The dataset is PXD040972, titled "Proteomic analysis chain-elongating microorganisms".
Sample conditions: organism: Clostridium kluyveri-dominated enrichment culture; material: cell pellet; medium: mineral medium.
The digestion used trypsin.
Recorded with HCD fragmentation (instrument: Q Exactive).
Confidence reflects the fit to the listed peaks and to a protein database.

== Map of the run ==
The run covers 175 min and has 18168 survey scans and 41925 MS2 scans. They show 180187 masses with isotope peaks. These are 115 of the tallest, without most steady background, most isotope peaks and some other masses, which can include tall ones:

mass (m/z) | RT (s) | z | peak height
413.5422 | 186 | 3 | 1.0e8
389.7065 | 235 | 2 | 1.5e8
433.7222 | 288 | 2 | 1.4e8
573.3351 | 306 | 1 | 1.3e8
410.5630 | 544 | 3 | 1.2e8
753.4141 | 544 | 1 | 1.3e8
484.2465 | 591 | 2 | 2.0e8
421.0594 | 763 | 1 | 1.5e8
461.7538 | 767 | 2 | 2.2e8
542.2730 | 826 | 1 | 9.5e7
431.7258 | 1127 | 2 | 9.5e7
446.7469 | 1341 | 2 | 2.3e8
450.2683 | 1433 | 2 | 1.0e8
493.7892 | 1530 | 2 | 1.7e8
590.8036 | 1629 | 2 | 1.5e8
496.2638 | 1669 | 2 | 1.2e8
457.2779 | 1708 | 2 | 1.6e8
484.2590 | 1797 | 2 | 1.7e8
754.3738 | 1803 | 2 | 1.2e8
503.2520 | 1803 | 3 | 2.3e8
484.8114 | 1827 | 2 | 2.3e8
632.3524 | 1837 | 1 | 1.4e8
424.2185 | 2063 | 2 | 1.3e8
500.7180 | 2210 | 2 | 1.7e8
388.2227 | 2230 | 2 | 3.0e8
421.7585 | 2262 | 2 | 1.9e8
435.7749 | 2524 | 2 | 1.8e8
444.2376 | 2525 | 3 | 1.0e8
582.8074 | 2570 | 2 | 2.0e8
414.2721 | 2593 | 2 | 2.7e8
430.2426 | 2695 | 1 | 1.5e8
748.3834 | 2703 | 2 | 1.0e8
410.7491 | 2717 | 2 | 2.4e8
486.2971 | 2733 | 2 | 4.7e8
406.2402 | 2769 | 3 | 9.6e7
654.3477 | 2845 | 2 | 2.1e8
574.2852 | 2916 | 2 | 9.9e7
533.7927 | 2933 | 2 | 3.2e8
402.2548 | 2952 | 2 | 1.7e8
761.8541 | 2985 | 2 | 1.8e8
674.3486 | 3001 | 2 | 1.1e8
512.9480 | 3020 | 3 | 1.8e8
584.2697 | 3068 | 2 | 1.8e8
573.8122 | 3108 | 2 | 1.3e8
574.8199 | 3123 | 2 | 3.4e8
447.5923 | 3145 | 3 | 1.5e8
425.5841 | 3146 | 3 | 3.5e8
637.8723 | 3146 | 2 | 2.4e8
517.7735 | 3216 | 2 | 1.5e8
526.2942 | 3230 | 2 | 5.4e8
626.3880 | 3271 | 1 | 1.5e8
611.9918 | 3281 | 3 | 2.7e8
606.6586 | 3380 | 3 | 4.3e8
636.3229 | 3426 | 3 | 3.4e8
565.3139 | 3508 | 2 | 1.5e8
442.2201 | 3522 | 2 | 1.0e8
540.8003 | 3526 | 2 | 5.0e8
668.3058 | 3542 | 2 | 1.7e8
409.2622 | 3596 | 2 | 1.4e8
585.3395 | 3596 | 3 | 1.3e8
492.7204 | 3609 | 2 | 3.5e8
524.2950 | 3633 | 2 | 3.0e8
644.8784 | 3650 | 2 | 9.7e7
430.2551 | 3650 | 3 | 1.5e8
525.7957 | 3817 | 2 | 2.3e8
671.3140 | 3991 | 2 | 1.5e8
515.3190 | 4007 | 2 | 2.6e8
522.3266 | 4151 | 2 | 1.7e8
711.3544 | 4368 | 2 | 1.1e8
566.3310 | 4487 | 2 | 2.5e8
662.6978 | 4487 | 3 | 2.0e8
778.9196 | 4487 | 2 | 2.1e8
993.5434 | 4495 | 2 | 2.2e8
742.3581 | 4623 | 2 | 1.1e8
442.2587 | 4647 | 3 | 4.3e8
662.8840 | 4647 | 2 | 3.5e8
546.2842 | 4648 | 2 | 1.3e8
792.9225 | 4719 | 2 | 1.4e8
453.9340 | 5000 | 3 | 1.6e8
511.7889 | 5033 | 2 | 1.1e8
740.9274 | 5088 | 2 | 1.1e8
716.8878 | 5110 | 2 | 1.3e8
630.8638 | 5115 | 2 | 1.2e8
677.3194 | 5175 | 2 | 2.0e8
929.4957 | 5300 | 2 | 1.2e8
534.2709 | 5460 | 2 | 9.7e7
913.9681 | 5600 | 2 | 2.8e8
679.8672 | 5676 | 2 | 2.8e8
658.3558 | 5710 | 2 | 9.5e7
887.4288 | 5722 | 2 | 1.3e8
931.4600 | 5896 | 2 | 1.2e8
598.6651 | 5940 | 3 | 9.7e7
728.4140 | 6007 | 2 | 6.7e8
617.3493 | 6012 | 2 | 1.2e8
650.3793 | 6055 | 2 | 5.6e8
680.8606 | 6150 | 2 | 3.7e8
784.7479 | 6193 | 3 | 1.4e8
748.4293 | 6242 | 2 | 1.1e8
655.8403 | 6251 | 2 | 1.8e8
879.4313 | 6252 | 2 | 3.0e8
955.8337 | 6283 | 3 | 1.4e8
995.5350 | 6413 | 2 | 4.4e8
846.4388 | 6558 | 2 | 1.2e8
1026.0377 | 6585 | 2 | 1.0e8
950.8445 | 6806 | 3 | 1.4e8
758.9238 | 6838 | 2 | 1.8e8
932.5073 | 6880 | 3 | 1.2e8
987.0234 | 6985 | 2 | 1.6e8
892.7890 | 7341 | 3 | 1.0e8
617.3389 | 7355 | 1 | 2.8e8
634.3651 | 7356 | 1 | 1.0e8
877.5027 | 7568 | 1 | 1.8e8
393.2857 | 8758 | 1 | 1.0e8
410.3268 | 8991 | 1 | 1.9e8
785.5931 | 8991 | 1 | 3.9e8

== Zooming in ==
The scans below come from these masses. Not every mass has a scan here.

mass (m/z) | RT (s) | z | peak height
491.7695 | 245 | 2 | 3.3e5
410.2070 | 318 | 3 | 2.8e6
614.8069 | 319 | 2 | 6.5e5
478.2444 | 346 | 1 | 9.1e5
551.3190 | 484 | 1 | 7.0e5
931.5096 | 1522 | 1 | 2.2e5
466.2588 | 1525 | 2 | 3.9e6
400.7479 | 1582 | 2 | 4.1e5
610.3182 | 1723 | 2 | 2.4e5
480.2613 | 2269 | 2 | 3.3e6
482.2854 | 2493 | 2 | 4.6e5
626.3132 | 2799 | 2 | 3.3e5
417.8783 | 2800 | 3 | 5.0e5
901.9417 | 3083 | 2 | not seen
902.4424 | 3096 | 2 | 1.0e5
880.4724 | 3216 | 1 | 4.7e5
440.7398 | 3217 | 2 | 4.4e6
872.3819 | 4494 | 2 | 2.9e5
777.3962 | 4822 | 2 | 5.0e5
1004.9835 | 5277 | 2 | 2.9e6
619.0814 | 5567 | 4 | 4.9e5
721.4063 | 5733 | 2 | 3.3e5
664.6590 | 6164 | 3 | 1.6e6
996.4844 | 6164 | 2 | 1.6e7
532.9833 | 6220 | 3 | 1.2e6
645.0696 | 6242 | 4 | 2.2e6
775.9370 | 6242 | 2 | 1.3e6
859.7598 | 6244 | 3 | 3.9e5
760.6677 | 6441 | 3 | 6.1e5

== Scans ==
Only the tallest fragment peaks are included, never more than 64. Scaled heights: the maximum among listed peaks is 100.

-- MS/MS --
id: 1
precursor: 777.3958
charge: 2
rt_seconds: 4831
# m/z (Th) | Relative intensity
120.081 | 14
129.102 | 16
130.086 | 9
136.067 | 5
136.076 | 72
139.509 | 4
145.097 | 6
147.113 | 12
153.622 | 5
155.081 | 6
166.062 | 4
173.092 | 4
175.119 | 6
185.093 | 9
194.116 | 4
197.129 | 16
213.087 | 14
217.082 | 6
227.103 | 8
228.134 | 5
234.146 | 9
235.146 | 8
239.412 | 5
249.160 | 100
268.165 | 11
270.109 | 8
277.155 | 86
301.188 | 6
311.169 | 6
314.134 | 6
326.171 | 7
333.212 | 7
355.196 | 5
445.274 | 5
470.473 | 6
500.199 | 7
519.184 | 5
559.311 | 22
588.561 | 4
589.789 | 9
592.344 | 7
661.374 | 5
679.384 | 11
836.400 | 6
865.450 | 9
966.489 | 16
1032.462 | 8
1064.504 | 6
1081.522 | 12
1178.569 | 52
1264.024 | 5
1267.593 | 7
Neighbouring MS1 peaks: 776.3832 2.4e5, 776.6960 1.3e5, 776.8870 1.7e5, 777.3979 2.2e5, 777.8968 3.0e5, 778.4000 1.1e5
First choice: IYVPDTGESFAQVK
ID confidence: firm
Peak labels: 249.160: a2 | 277.155: b2 | 136.076: immonium Y | 1178.569: y11 | 129.102: y1-H2O | 966.489: y9 | 197.129: internal VP | 120.081: immonium F | 213.087: internal PD | 1081.522: y10 | 147.113: y1 | 679.384: y6 | 865.450: y8 | 185.093: internal PD-CO | 130.086: y1-NH3 | 589.789: y11^2 | 592.344: y5 | 500.199: internal PDTGE | 314.134: internal PDT | 1064.504: y10-NH3 | 217.082: internal DT | 228.134: internal QV | 661.374: y6-H2O | 445.274: y4

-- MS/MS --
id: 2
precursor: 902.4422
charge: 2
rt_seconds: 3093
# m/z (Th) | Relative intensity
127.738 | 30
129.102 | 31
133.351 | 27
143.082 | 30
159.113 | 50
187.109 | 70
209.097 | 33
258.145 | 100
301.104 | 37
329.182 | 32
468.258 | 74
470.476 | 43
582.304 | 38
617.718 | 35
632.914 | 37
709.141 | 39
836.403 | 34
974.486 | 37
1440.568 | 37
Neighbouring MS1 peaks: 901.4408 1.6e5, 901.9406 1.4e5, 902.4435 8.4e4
First choice: SVAAASGDVAYDINPSHK with an M+2 precursor
ID confidence: good
Peak labels: 258.145: b3 | 468.258: y4 | 187.109: b2 | 159.113: a2 | 582.304: y5 | 329.182: b4 | 129.102: y1-H2O | 143.082: internal AA

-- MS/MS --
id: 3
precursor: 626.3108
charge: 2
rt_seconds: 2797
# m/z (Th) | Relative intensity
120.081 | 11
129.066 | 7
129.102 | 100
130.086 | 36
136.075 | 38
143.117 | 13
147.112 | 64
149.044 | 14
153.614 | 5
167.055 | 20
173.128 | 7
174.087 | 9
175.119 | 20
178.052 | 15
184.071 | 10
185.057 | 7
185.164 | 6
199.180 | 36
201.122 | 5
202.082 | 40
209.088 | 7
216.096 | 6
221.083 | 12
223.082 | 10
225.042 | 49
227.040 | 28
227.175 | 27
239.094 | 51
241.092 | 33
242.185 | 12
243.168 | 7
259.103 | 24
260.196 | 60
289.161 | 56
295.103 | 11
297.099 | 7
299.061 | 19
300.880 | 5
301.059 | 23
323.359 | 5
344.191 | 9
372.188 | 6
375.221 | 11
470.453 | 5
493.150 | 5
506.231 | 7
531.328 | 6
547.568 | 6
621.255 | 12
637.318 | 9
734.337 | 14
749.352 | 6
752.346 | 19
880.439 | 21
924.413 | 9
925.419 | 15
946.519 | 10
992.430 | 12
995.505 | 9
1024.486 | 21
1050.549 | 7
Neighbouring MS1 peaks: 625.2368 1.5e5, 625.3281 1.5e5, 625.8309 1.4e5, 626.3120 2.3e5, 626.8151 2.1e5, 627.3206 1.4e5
First choice: NSGIKDFDDLK
ID confidence: good
Peak labels: 129.102: y1-H2O | 147.112: y1 | 260.196: y2 | 202.082: b2 | 130.086: y1-NH3 | 241.092: b3-H2O | 259.103: b3 | 880.439: y7 | 752.346: y6 | 734.337: y6-H2O | 992.430: b9 | 242.185: y2-H2O | 375.221: y3 | 120.081: immonium F | 184.071: b2-H2O | 174.087: a2 | 637.318: y5 | 344.191: a4 | 243.168: y2-NH3 | 1050.549: y9 | 185.057: b2-NH3 | 372.188: b4

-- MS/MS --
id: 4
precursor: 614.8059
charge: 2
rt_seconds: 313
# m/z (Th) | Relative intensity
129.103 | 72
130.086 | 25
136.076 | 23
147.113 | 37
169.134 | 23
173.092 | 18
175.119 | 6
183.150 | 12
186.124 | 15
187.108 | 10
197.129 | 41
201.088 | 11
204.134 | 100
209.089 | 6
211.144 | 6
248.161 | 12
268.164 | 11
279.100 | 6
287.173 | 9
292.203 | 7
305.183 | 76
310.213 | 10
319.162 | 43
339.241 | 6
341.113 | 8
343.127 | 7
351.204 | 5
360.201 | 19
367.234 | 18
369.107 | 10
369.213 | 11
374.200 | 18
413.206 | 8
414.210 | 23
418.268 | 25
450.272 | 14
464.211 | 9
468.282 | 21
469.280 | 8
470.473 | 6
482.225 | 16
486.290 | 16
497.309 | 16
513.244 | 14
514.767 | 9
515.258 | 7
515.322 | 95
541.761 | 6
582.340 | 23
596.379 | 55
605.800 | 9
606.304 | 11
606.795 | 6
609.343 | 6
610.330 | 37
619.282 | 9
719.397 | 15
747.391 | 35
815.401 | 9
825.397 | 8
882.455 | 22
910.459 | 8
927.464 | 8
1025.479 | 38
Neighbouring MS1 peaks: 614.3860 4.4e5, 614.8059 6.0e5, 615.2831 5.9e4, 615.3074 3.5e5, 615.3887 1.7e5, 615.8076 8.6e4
First choice: AEGRPVHYDGK
ID confidence: firm
Peak labels: 204.134: y2 | 129.103: y1-H2O | 319.162: y3 | 197.129: internal PV | 1025.479: b9 | 147.113: y1 | 610.330: b6 | 747.391: b7 | 130.086: y1-NH3 | 582.340: a6 | 414.210: b4 | 136.076: immonium Y | 169.134: internal PV-CO | 882.455: a8 | 173.092: a2 | 374.200: b7^2 | 482.225: y4 | 719.397: a7 | 186.124: y2-H2O | 513.244: b9^2 | 606.304: p-H2O^2 iso1 | 201.088: b2 | 187.108: y2-NH3 | 514.767: y9^2 | 815.401: y7 | 619.282: y5 | 464.211: y4-H2O | 605.800: p-H2O^2 | 910.459: b8 | 541.761: b10^2 | 279.100: internal YD

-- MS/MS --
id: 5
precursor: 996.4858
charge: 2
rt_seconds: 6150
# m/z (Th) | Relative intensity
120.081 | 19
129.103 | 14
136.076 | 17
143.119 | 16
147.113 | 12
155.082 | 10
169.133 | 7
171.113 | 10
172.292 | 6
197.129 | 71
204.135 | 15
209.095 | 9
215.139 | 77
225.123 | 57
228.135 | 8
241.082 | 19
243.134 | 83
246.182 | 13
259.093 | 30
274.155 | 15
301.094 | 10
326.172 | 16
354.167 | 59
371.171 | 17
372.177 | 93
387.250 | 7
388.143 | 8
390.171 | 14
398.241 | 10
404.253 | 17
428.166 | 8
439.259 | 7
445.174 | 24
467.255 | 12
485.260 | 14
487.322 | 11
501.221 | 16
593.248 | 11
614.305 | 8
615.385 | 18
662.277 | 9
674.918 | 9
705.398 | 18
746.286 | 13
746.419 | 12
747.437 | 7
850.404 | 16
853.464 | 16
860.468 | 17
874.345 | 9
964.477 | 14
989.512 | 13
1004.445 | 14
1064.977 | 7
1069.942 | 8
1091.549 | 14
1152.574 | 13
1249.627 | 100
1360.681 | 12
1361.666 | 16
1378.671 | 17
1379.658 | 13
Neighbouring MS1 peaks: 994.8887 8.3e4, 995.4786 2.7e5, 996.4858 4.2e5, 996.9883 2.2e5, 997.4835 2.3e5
First choice: EIELEEPYENMGAQLVK
ID confidence: firm
Peak labels: 1249.627: y11 | 372.177: b3 | 243.134: b2 | 215.139: a2 | 354.167: b3-H2O | 225.123: b2-H2O | 259.093: internal EE | 241.082: internal EE-H2O | 615.385: y6 | 860.468: y8 | 136.076: immonium Y | 1378.671: y12 | 501.221: internal ELEE | 485.260: b4 | 129.103: y1-H2O | 1152.574: y10 | 246.182: y2 | 989.512: y9 | 147.113: y1 | 746.419: y7 | 467.255: b4-H2O | 487.322: y4 | 614.305: b5

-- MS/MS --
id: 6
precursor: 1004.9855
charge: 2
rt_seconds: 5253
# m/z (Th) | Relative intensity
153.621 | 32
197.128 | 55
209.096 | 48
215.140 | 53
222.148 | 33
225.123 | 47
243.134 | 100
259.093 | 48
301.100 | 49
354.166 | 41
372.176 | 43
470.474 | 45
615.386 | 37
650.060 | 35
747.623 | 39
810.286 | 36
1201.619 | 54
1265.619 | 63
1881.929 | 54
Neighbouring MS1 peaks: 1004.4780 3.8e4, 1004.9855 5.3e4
First choice: EIELEEPYENM(+15.99)GAQLVK with an M+1 precursor
ID confidence: good
Peak labels: 243.134: b2 | 1265.619: y11 | 1201.619: y11-CH4SO | 215.140: a2 | 259.093: internal EE | 225.123: b2-H2O | 372.176: b3 | 354.166: b3-H2O | 615.386: y6

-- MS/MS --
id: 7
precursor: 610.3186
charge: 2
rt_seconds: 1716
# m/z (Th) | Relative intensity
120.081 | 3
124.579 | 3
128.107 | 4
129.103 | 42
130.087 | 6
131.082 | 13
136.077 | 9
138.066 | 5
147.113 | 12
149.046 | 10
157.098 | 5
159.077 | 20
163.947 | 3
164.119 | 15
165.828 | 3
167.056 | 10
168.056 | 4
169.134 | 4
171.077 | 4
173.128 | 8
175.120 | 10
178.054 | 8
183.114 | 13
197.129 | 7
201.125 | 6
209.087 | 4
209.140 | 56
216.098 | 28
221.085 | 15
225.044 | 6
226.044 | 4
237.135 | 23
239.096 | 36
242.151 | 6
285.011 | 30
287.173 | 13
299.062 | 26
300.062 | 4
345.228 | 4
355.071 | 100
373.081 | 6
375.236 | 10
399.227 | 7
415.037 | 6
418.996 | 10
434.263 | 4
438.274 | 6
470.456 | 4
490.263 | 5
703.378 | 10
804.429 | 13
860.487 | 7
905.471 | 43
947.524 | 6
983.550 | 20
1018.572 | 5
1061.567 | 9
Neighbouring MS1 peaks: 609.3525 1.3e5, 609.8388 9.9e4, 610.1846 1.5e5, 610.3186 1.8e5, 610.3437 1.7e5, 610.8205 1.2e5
First choice: SAGVTTNVN(+0.98)TVR
ID confidence: good
Peak labels: 905.471: y8 | 216.098: b3 | 159.077: b2 | 131.082: a2 | 804.429: y7 | 375.236: y3 | 703.378: y6 | 175.120: y1 | 1061.567: y10 | 490.263: y4

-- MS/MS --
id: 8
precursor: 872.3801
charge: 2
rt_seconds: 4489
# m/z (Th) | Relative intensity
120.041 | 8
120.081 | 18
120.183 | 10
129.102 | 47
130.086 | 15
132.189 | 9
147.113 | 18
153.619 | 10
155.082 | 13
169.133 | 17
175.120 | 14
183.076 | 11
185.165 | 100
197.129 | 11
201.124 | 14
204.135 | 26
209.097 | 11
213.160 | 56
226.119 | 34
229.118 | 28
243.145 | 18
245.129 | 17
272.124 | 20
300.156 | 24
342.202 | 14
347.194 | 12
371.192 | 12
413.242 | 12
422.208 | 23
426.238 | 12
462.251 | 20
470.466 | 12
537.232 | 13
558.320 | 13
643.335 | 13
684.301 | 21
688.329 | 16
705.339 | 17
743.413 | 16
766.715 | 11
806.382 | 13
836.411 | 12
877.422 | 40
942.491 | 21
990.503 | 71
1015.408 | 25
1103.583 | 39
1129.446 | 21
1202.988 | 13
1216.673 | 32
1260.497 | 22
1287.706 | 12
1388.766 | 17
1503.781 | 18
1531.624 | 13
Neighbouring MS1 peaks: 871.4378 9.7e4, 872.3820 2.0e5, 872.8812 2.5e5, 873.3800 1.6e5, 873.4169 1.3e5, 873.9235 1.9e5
First choice: IVEAAMNSEDFDSMGK
ID confidence: firm
Peak labels: 185.165: a2 | 213.160: b2 | 129.102: y1-H2O | 204.135: y2 | 1015.408: y9 | 300.156: internal VEA | 422.208: y4 | 1260.497: y11 | 1129.446: y10 | 684.301: y6 | 272.124: internal EAA | 120.081: immonium F | 147.113: y1 | 130.086: y1-NH3 | 342.202: b3 | 1531.624: y14 | 537.232: y5 | 413.242: b4 | 371.192: internal VEAA

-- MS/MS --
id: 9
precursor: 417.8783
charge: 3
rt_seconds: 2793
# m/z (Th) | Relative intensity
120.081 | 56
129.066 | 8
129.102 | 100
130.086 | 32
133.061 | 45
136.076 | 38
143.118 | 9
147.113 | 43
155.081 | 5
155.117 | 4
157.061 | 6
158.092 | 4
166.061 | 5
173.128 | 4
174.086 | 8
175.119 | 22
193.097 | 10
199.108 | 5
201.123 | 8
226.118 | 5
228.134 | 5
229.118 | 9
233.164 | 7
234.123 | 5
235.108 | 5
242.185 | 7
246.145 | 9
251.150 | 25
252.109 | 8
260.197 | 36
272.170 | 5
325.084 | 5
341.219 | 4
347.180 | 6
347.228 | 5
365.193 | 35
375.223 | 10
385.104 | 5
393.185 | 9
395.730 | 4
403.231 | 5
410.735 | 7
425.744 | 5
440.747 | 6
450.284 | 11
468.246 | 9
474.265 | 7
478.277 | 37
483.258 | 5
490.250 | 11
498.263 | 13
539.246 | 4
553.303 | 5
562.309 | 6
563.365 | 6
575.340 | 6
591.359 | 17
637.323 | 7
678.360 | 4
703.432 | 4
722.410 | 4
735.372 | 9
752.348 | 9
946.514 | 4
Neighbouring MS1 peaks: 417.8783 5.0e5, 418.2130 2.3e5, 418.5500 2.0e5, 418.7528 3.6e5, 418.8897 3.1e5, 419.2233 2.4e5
The same neutral mass as scan 3, at another charge and at about the same time. Shared peaks include that scan's y1, y2, y3, y5 and y6.
First choice: NSGIKDFDDLK
ID confidence: firm
Peak labels: 129.102: y1-H2O | 120.081: immonium F | 147.113: y1 | 260.197: y2 | 130.086: y1-NH3 | 490.250: y4 | 375.223: y3 | 752.348: y6 | 174.086: a2 | 242.185: y2-H2O | 637.323: y5 | 483.258: b5-NH3

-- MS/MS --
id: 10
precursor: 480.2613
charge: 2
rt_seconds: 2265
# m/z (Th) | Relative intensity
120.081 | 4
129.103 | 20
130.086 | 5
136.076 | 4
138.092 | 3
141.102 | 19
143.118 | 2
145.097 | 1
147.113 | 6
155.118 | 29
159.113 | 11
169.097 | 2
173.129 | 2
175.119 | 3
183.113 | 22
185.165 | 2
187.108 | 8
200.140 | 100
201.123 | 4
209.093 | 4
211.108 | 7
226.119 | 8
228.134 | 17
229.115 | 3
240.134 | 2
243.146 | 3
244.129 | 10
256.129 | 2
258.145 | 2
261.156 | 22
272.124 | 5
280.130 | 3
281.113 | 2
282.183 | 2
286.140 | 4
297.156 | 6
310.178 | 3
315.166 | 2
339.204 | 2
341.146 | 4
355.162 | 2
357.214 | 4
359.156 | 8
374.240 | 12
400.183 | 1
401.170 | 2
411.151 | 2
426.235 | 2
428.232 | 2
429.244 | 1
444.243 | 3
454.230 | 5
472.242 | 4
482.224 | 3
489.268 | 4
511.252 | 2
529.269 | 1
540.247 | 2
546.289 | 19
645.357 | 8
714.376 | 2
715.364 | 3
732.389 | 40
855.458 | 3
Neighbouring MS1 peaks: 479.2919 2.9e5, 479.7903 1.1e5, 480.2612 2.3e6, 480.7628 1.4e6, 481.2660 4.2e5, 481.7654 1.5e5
First choice: NISVGDLNK
ID confidence: firm
Peak labels: 200.140: a2 | 732.389: y7 | 183.113: internal IS-H2O | 261.156: y2 | 129.103: y1-H2O | 546.289: y5 | 228.134: b2 | 374.240: y3 | 159.113: internal SV-CO | 244.129: y2-NH3 | 359.156: internal SVGD | 187.108: internal SV | 645.357: y6 | 211.108: b2-NH3 | 147.113: y1 | 297.156: b3-H2O | 130.086: y1-NH3 | 272.124: internal VGD | 454.230: b5-NH3 | 286.140: internal GDL | 201.123: internal IS | 489.268: y4 | 472.242: y4-NH3 | 357.214: y3-NH3 | 715.364: y7-NH3 | 243.146: y2-H2O | 315.166: b3 | 714.376: y7-H2O | 169.097: internal SV-H2O | 173.129: internal IS-CO | 400.183: internal GDLN

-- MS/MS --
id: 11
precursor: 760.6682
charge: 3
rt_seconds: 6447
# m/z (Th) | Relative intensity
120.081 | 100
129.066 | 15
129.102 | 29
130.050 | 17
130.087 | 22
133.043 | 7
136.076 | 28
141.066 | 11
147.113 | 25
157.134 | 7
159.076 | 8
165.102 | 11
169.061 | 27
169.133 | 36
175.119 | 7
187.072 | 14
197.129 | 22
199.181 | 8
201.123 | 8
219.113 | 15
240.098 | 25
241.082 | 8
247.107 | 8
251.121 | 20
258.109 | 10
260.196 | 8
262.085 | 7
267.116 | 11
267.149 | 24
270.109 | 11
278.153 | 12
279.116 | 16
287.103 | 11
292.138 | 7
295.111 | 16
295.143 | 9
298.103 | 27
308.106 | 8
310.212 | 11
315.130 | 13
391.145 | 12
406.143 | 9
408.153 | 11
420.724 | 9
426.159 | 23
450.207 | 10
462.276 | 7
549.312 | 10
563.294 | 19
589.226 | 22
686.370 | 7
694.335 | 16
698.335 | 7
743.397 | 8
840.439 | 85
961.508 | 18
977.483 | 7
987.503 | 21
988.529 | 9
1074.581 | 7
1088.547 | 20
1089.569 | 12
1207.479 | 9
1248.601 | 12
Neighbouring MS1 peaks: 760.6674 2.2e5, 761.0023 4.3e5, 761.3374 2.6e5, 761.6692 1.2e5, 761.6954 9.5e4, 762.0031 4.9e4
First choice: EGEQYMFFC(+57.02)TFPGHSALMK
ID confidence: firm
Peak labels: 120.081: immonium F | 840.439: y8 | 129.102: y1-H2O | 136.076: immonium Y | 169.061: b2-H2O | 298.103: b3-H2O | 147.113: y1 | 240.098: internal EQ-H2O | 267.149: internal FF-CO | 426.159: b4-H2O | 589.226: b5-H2O | 130.087: y1-NH3 | 987.503: y9 | 251.121: internal MF-CO | 1088.547: y10 | 563.294: internal PGHSAL | 279.116: internal MF | 295.111: internal YM | 187.072: b2 | 315.130: internal GEQ | 1248.601: y11 | 278.153: y2 | 267.116: internal YM-CO | 258.109: internal EQ | 549.312: y5 | 450.207: internal PGHSA | 295.143: internal FF | 420.724: y8^2 | 308.106: internal FC(+57.02) | 743.397: y7 | 159.076: a2 | 292.138: internal PGH | 262.085: internal C(+57.02)T | 698.335: y12^2 | 462.276: y4 | 133.043: immonium C(cam) | 686.370: y6

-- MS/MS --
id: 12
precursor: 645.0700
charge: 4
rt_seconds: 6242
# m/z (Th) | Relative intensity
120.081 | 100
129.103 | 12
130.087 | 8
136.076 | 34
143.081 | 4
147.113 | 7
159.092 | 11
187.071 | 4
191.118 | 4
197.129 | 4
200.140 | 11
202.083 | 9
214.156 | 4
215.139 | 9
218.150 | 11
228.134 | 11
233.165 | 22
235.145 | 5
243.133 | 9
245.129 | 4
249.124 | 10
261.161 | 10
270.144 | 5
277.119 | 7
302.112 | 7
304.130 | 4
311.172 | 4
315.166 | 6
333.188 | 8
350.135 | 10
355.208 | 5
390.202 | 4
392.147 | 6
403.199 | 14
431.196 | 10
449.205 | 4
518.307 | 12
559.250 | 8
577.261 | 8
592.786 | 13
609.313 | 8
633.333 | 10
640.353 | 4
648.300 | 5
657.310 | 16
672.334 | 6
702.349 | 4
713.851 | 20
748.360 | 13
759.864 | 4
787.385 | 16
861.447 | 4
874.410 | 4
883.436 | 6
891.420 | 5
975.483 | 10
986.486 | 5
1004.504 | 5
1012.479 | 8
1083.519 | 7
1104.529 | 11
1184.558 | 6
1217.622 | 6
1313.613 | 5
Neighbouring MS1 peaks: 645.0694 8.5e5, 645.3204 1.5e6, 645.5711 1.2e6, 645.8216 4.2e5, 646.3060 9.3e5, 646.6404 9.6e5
First choice: EGYVQISNIFLETAENEREHAK
ID confidence: firm
Peak labels: 120.081: immonium F | 136.076: immonium Y | 233.165: internal IF-CO | 713.851: y12^2 | 787.385: y13^2 | 657.310: y11^2 | 592.786: y10^2 | 129.103: y1-H2O | 228.134: internal VQ | 218.150: y2 | 200.140: y2-H2O | 350.135: b3 | 431.196: b4-H2O | 261.161: internal IF | 243.133: internal LE | 202.083: internal SN | 215.139: internal LE-CO | 559.250: b5-H2O | 1012.479: y8 | 577.261: b5 | 130.087: y1-NH3 | 147.113: y1 | 1083.519: y9 | 1184.558: y10 | 315.166: internal ISN | 883.436: y7 | 672.334: b6-H2O | 1004.504: b9 | 648.300: y11-H2O^2 | 986.486: b9-H2O | 1313.613: y11 | 891.420: b8 | 355.208: y3 | 640.353: y5 | 390.202: internal FLE | 187.071: b2 | 449.205: b4

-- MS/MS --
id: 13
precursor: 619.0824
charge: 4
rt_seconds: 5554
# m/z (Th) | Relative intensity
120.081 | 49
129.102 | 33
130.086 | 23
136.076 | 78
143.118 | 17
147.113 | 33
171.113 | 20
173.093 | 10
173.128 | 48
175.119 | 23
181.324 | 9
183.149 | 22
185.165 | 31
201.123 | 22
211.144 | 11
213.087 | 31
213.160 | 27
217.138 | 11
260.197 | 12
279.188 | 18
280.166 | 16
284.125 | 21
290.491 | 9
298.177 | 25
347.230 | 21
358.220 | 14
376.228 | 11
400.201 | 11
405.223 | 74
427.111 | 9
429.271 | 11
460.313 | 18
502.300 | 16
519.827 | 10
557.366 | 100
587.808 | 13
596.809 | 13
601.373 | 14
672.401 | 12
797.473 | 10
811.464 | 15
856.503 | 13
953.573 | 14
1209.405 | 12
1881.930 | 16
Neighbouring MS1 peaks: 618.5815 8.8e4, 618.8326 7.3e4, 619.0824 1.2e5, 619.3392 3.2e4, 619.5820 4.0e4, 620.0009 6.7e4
First choice: VIYVHPTSHASYYPDALPLSLK with an M+2 precursor
ID confidence: good
Peak labels: 557.366: y5 | 136.076: immonium Y | 173.128: internal LS-CO | 147.113: y1 | 129.102: y1-H2O | 213.087: internal PD | 185.165: a2 | 213.160: b2 | 298.177: internal PLS | 130.086: y1-NH3 | 183.149: internal LP-CO | 201.123: internal LS | 347.230: y3 | 284.125: internal PDA | 279.188: y5^2 | 460.313: y4 | 280.166: internal PLS-H2O | 953.573: y9 | 587.808: b11-H2O^2 | 596.809: b11^2 | 260.197: y2 | 376.228: b3 | 400.201: internal YVH | 211.144: internal LP

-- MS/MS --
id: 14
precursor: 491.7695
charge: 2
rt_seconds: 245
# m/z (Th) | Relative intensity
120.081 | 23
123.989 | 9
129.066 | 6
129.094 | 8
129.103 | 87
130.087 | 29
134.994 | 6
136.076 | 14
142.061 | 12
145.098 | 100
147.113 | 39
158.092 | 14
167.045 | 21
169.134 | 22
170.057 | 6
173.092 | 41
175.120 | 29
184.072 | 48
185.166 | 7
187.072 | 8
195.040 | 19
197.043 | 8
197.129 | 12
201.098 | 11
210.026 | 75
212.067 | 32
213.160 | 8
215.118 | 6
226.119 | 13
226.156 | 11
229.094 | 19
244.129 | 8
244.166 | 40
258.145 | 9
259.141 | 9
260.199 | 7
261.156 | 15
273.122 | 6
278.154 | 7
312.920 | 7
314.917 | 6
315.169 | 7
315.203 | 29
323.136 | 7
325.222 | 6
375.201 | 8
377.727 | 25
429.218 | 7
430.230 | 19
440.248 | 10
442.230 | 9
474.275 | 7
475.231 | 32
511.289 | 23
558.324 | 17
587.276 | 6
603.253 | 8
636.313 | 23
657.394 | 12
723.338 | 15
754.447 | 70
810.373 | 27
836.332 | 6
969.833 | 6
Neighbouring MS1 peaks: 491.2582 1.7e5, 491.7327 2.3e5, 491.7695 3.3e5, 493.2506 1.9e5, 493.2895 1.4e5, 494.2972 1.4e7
First choice: NNPVKDAPK
ID confidence: firm
Peak labels: 129.103: y1-H2O | 754.447: y7 | 244.166: y2 | 147.113: y1 | 212.067: b2-NH3 | 130.087: y1-NH3 | 315.203: y3 | 377.727: y7^2 | 511.289: internal PVKDA | 430.230: y4 | 229.094: b2 | 558.324: y5 | 657.394: y6 | 226.156: y2-H2O | 201.098: a2 | 440.248: internal PVKD | 315.169: internal KDA | 325.222: internal PVK

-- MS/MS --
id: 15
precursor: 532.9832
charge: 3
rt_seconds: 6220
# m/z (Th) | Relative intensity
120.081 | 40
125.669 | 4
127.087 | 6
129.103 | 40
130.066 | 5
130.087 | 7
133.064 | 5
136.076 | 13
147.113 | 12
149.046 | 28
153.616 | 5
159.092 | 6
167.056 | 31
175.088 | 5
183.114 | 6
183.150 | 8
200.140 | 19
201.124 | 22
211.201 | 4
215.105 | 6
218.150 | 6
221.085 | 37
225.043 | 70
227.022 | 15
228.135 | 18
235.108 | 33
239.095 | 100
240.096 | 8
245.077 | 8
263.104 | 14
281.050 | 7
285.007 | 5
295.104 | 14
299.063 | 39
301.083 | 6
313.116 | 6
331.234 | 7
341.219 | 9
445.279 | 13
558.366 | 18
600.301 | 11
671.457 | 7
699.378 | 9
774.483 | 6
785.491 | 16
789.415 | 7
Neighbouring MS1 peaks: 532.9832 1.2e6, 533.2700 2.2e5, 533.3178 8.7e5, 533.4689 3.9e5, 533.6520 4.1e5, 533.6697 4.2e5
First choice: LNKEDVINILNLAK
ID confidence: firm
Peak labels: 129.103: y1-H2O | 201.124: y2-NH3 | 200.140: a2 | 228.135: b2 | 558.366: y5 | 785.491: y7 | 445.279: y4 | 147.113: y1 | 600.301: b5 | 341.219: internal INI | 699.378: b6 | 130.087: y1-NH3 | 331.234: y3 | 218.150: y2

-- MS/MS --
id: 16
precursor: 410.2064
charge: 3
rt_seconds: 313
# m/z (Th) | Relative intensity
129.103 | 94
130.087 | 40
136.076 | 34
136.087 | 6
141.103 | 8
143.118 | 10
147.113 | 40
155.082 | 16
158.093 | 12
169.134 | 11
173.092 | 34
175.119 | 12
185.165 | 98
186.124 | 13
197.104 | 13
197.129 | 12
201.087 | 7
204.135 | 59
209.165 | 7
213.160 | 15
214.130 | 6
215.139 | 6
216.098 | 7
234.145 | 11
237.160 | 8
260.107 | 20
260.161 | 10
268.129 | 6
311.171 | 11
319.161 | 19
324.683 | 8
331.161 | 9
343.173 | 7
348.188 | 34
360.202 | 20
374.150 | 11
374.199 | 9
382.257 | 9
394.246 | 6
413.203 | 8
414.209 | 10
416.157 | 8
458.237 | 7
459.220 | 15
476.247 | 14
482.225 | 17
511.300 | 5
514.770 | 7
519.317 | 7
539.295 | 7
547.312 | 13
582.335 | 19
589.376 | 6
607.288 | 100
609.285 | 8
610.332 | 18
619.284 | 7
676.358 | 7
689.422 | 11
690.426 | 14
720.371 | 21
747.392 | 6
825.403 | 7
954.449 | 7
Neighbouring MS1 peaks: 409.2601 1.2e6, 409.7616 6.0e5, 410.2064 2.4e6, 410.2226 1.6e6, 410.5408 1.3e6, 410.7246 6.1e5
The same neutral mass as scan 4, at another charge and at about the same time. The peaks in common include scan 4's b7, b7^2, y1, y2, y3, y4, y5 and y9^2.
First choice: AEGRPVHYDGK
ID confidence: firm
Peak labels: 129.103: y1-H2O | 204.135: y2 | 147.113: y1 | 130.087: y1-NH3 | 136.076: immonium Y | 173.092: a2 | 582.335: a6 | 319.161: y3 | 610.332: b6 | 482.225: y4 | 186.124: y2-H2O | 414.209: b4 | 374.199: b7^2 | 416.157: internal HYD | 514.770: y9^2 | 343.173: internal EGR | 619.284: y5 | 201.087: b2 | 747.392: b7

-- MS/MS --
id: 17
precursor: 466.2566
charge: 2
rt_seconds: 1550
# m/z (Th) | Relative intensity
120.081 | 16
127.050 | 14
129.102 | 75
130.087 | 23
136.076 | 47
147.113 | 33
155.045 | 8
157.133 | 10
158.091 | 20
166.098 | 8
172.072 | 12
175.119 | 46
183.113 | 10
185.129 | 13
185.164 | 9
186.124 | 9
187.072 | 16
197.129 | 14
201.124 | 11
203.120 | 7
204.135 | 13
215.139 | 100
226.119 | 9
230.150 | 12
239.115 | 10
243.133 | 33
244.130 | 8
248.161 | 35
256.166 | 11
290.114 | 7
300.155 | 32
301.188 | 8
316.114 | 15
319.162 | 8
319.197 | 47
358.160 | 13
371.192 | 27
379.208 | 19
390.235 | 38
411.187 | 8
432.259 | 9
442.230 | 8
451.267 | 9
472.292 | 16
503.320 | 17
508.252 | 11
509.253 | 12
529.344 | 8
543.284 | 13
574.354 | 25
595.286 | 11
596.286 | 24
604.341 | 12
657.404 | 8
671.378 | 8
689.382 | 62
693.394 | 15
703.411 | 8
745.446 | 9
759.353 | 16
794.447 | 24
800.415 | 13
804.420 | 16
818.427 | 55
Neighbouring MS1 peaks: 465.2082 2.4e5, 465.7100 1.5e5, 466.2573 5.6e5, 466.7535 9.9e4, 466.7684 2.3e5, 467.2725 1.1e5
First choice: IEDALAATK
ID confidence: firm
Peak labels: 215.139: a2 | 129.102: y1-H2O | 689.382: y7 | 818.427: y8 | 319.197: y3 | 390.235: y4 | 248.161: y2 | 147.113: y1 | 243.133: b2 | 300.155: internal DAL | 371.192: internal DALA | 574.354: y6 | 130.087: y1-NH3 | 503.320: y5 | 187.072: internal DA | 316.114: internal EDA | 185.129: internal AL | 800.415: y8-H2O | 358.160: b3 | 230.150: y2-H2O | 256.166: internal ALA | 157.133: internal AL-CO | 226.119: internal AAT-H2O | 244.130: internal AAT | 411.187: b4-H2O | 671.378: y7-H2O | 301.188: y3-H2O

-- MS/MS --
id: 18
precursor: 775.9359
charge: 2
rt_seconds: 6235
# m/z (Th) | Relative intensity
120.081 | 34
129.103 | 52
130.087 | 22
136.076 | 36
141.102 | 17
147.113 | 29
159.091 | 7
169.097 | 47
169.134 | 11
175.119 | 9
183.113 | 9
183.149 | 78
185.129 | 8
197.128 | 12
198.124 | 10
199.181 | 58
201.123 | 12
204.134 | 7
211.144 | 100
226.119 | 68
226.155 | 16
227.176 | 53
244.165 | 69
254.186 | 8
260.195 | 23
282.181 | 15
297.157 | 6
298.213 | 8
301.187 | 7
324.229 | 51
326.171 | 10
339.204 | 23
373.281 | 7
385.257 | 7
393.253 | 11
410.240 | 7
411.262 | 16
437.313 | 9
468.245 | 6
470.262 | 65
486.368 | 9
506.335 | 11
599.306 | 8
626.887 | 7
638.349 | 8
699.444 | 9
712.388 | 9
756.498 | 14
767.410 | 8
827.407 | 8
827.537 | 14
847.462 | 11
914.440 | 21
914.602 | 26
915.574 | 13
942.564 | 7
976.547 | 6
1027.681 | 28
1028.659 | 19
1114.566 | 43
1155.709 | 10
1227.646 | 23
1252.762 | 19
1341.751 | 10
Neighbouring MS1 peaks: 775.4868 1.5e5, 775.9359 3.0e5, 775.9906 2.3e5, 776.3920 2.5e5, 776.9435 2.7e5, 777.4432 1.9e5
First choice: IPLLSISDIEPEPK
ID confidence: firm
Peak labels: 211.144: b2 | 183.149: a2 | 244.165: y2 | 470.262: y4 | 199.181: internal LL-CO | 227.176: internal LL | 129.103: y1-H2O | 324.229: b3 | 1114.566: y10 | 147.113: y1 | 1227.646: y11 | 130.087: y1-NH3 | 914.440: y8 | 226.155: y2-H2O | 411.262: internal PLLS | 201.123: internal LS | 506.335: b5-H2O | 183.113: internal LS-H2O | 437.313: b4 | 712.388: y6 | 827.407: y7 | 599.306: y5

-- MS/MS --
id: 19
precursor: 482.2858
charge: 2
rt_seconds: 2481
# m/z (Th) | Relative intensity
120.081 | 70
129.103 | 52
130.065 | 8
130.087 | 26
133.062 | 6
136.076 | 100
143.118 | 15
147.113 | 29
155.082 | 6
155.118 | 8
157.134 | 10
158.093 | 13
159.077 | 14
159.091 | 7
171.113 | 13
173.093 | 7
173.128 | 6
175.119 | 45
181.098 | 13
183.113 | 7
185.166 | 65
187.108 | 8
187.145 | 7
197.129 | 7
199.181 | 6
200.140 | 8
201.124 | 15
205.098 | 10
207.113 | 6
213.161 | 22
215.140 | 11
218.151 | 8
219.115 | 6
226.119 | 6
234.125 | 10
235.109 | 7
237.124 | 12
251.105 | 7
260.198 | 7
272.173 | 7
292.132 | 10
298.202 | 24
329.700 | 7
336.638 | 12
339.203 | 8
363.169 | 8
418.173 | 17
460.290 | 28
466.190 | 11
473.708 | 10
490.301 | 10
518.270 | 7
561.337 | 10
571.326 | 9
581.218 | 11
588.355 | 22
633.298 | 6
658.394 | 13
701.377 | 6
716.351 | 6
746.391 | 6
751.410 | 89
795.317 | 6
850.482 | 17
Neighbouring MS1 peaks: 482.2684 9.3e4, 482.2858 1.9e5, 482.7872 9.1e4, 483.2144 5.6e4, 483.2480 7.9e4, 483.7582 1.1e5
First choice: IVYQALTR
ID confidence: firm
Peak labels: 136.076: immonium Y | 751.410: y6 | 185.166: a2 | 175.119: y1 | 460.290: y4 | 588.355: y5 | 213.161: b2 | 850.482: y7 | 158.093: y1-NH3 | 571.326: y5-NH3 | 363.169: internal YQA

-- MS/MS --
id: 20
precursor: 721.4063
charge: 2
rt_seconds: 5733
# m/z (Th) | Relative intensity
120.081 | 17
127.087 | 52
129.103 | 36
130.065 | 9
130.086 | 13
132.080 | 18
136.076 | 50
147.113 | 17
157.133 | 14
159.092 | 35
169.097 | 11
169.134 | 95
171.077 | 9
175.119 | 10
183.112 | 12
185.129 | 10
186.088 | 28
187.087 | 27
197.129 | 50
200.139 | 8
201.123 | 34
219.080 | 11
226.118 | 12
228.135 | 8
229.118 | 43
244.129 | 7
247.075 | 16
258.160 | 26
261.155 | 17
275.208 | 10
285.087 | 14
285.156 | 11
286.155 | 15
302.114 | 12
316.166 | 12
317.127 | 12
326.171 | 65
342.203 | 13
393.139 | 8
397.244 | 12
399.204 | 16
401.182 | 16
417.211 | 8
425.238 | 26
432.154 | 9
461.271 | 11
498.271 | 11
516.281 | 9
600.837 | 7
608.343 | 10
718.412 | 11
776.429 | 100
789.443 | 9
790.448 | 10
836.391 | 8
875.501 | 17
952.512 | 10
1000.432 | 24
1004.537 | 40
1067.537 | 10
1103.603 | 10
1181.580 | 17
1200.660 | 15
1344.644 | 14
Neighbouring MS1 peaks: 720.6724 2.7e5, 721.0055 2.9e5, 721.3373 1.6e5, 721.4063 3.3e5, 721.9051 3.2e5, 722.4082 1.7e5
First choice: AGLPVEVPAFTVNK
ID confidence: firm
Peak labels: 776.429: y7 | 326.171: internal PVE | 1004.537: y9 | 129.103: y1-H2O | 425.238: internal PVEV | 875.501: y8 | 147.113: y1 | 120.081: immonium F | 261.155: y2 | 1200.660: y11 | 130.086: y1-NH3 | 316.166: internal PAF | 461.271: y4 | 1103.603: y10 | 608.343: y5 | 516.281: internal PAFTV | 417.211: internal PAFT | 244.129: y2-NH3 | 600.837: y11^2

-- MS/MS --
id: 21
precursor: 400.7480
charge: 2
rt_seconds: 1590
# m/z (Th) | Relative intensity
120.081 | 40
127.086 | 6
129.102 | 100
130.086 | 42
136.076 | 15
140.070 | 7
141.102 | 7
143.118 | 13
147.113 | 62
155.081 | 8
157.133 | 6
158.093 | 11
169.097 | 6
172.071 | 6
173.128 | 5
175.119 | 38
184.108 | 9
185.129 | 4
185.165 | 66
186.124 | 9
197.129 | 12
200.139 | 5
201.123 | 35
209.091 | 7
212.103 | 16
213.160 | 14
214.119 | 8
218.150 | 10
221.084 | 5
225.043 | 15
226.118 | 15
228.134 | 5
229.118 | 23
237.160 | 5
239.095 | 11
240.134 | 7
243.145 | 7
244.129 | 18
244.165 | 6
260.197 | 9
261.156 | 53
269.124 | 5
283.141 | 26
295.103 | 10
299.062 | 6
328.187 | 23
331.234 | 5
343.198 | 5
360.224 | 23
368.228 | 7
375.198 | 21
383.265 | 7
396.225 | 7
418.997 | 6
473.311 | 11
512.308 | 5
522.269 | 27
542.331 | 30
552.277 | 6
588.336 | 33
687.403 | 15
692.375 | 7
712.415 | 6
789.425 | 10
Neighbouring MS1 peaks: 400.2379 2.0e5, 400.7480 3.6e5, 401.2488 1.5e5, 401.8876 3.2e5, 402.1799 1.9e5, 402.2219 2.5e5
First choice: IVDIVNK
ID confidence: good
Peak labels: 129.102: y1-H2O | 185.165: a2 | 147.113: y1 | 261.156: y2 | 130.086: y1-NH3 | 588.336: y5 | 328.187: b3 | 360.224: y3 | 244.129: y2-NH3 | 687.403: y6 | 213.160: b2 | 473.311: y4 | 243.145: y2-H2O | 237.160: y4^2 | 343.198: y3-NH3

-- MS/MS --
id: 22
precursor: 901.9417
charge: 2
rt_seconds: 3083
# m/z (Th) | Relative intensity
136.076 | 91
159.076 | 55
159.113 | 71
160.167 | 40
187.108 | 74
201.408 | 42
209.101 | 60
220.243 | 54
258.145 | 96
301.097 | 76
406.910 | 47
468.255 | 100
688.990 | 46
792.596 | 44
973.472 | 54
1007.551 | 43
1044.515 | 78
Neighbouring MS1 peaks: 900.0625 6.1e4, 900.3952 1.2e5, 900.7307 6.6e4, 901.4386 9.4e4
First choice: SVAAASGDVAYDINPSHK with an M+1 precursor
ID confidence: good
Peak labels: 468.255: y4 | 258.145: b3 | 136.076: immonium Y | 1044.515: y9 | 187.108: b2 | 159.113: a2 | 159.076: internal AS | 973.472: y8

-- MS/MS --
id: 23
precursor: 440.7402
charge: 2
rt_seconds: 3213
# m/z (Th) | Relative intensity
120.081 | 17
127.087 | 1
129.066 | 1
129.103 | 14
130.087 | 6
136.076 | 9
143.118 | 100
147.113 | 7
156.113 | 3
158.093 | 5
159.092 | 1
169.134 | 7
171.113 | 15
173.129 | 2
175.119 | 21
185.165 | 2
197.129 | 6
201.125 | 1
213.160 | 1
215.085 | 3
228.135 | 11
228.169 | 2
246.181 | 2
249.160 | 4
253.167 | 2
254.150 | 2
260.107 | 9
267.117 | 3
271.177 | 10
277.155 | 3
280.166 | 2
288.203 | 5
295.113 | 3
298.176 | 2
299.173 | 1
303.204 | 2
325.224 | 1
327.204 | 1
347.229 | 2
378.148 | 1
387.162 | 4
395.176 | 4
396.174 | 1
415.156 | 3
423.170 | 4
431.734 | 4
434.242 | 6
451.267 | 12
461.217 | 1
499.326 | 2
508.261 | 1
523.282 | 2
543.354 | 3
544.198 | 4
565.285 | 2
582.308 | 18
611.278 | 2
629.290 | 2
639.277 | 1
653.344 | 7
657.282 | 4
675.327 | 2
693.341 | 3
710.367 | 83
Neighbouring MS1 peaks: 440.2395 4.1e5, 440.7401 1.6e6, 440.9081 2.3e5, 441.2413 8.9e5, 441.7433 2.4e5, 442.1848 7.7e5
First choice: GIGAMYLR
ID confidence: firm
Peak labels: 143.118: a2 | 710.367: y6 | 175.119: y1 | 582.308: y4 | 171.113: b2 | 451.267: y3 | 228.135: b3 | 271.177: y2-NH3 | 136.076: immonium Y | 260.107: internal GAM | 653.344: y5 | 434.242: y3-NH3 | 288.203: y2 | 158.093: y1-NH3 | 249.160: internal YL-CO | 431.734: p-H2O^2 | 423.170: internal GAMY | 277.155: internal YL | 267.117: internal MY-CO | 693.341: y6-NH3 | 295.113: internal MY | 565.285: y4-NH3 | 299.173: b4 | 129.066: internal GA

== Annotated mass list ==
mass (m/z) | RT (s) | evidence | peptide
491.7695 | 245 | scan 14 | NNPVKDAPK
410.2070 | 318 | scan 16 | AEGRPVHYDGK
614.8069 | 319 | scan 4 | AEGRPVHYDGK
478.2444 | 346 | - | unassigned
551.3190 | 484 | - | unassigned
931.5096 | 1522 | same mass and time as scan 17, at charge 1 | IEDALAATK
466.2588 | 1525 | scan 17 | IEDALAATK
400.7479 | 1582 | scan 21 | IVDIVNK
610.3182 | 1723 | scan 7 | SAGVTTNVN(+0.98)TVR
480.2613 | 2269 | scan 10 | NISVGDLNK
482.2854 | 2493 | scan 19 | IVYQALTR
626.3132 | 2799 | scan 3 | NSGIKDFDDLK
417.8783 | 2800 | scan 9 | NSGIKDFDDLK
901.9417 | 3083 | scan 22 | SVAAASGDVAYDINPSHK with an M+1 precursor
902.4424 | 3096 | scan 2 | SVAAASGDVAYDINPSHK with an M+2 precursor
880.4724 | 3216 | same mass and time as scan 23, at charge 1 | GIGAMYLR
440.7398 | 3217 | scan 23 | GIGAMYLR
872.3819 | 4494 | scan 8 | IVEAAMNSEDFDSMGK
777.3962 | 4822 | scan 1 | IYVPDTGESFAQVK
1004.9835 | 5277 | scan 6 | EIELEEPYENM(+15.99)GAQLVK with an M+1 precursor
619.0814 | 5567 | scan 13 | VIYVHPTSHASYYPDALPLSLK with an M+2 precursor
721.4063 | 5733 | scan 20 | AGLPVEVPAFTVNK
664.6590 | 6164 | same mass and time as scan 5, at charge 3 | EIELEEPYENMGAQLVK
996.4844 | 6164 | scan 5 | EIELEEPYENMGAQLVK
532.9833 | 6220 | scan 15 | LNKEDVINILNLAK
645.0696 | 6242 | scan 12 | EGYVQISNIFLETAENEREHAK
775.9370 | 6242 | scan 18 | IPLLSISDIEPEPK
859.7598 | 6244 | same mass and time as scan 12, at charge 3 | EGYVQISNIFLETAENEREHAK
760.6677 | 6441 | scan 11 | EGEQYMFFC(+57.02)TFPGHSALMK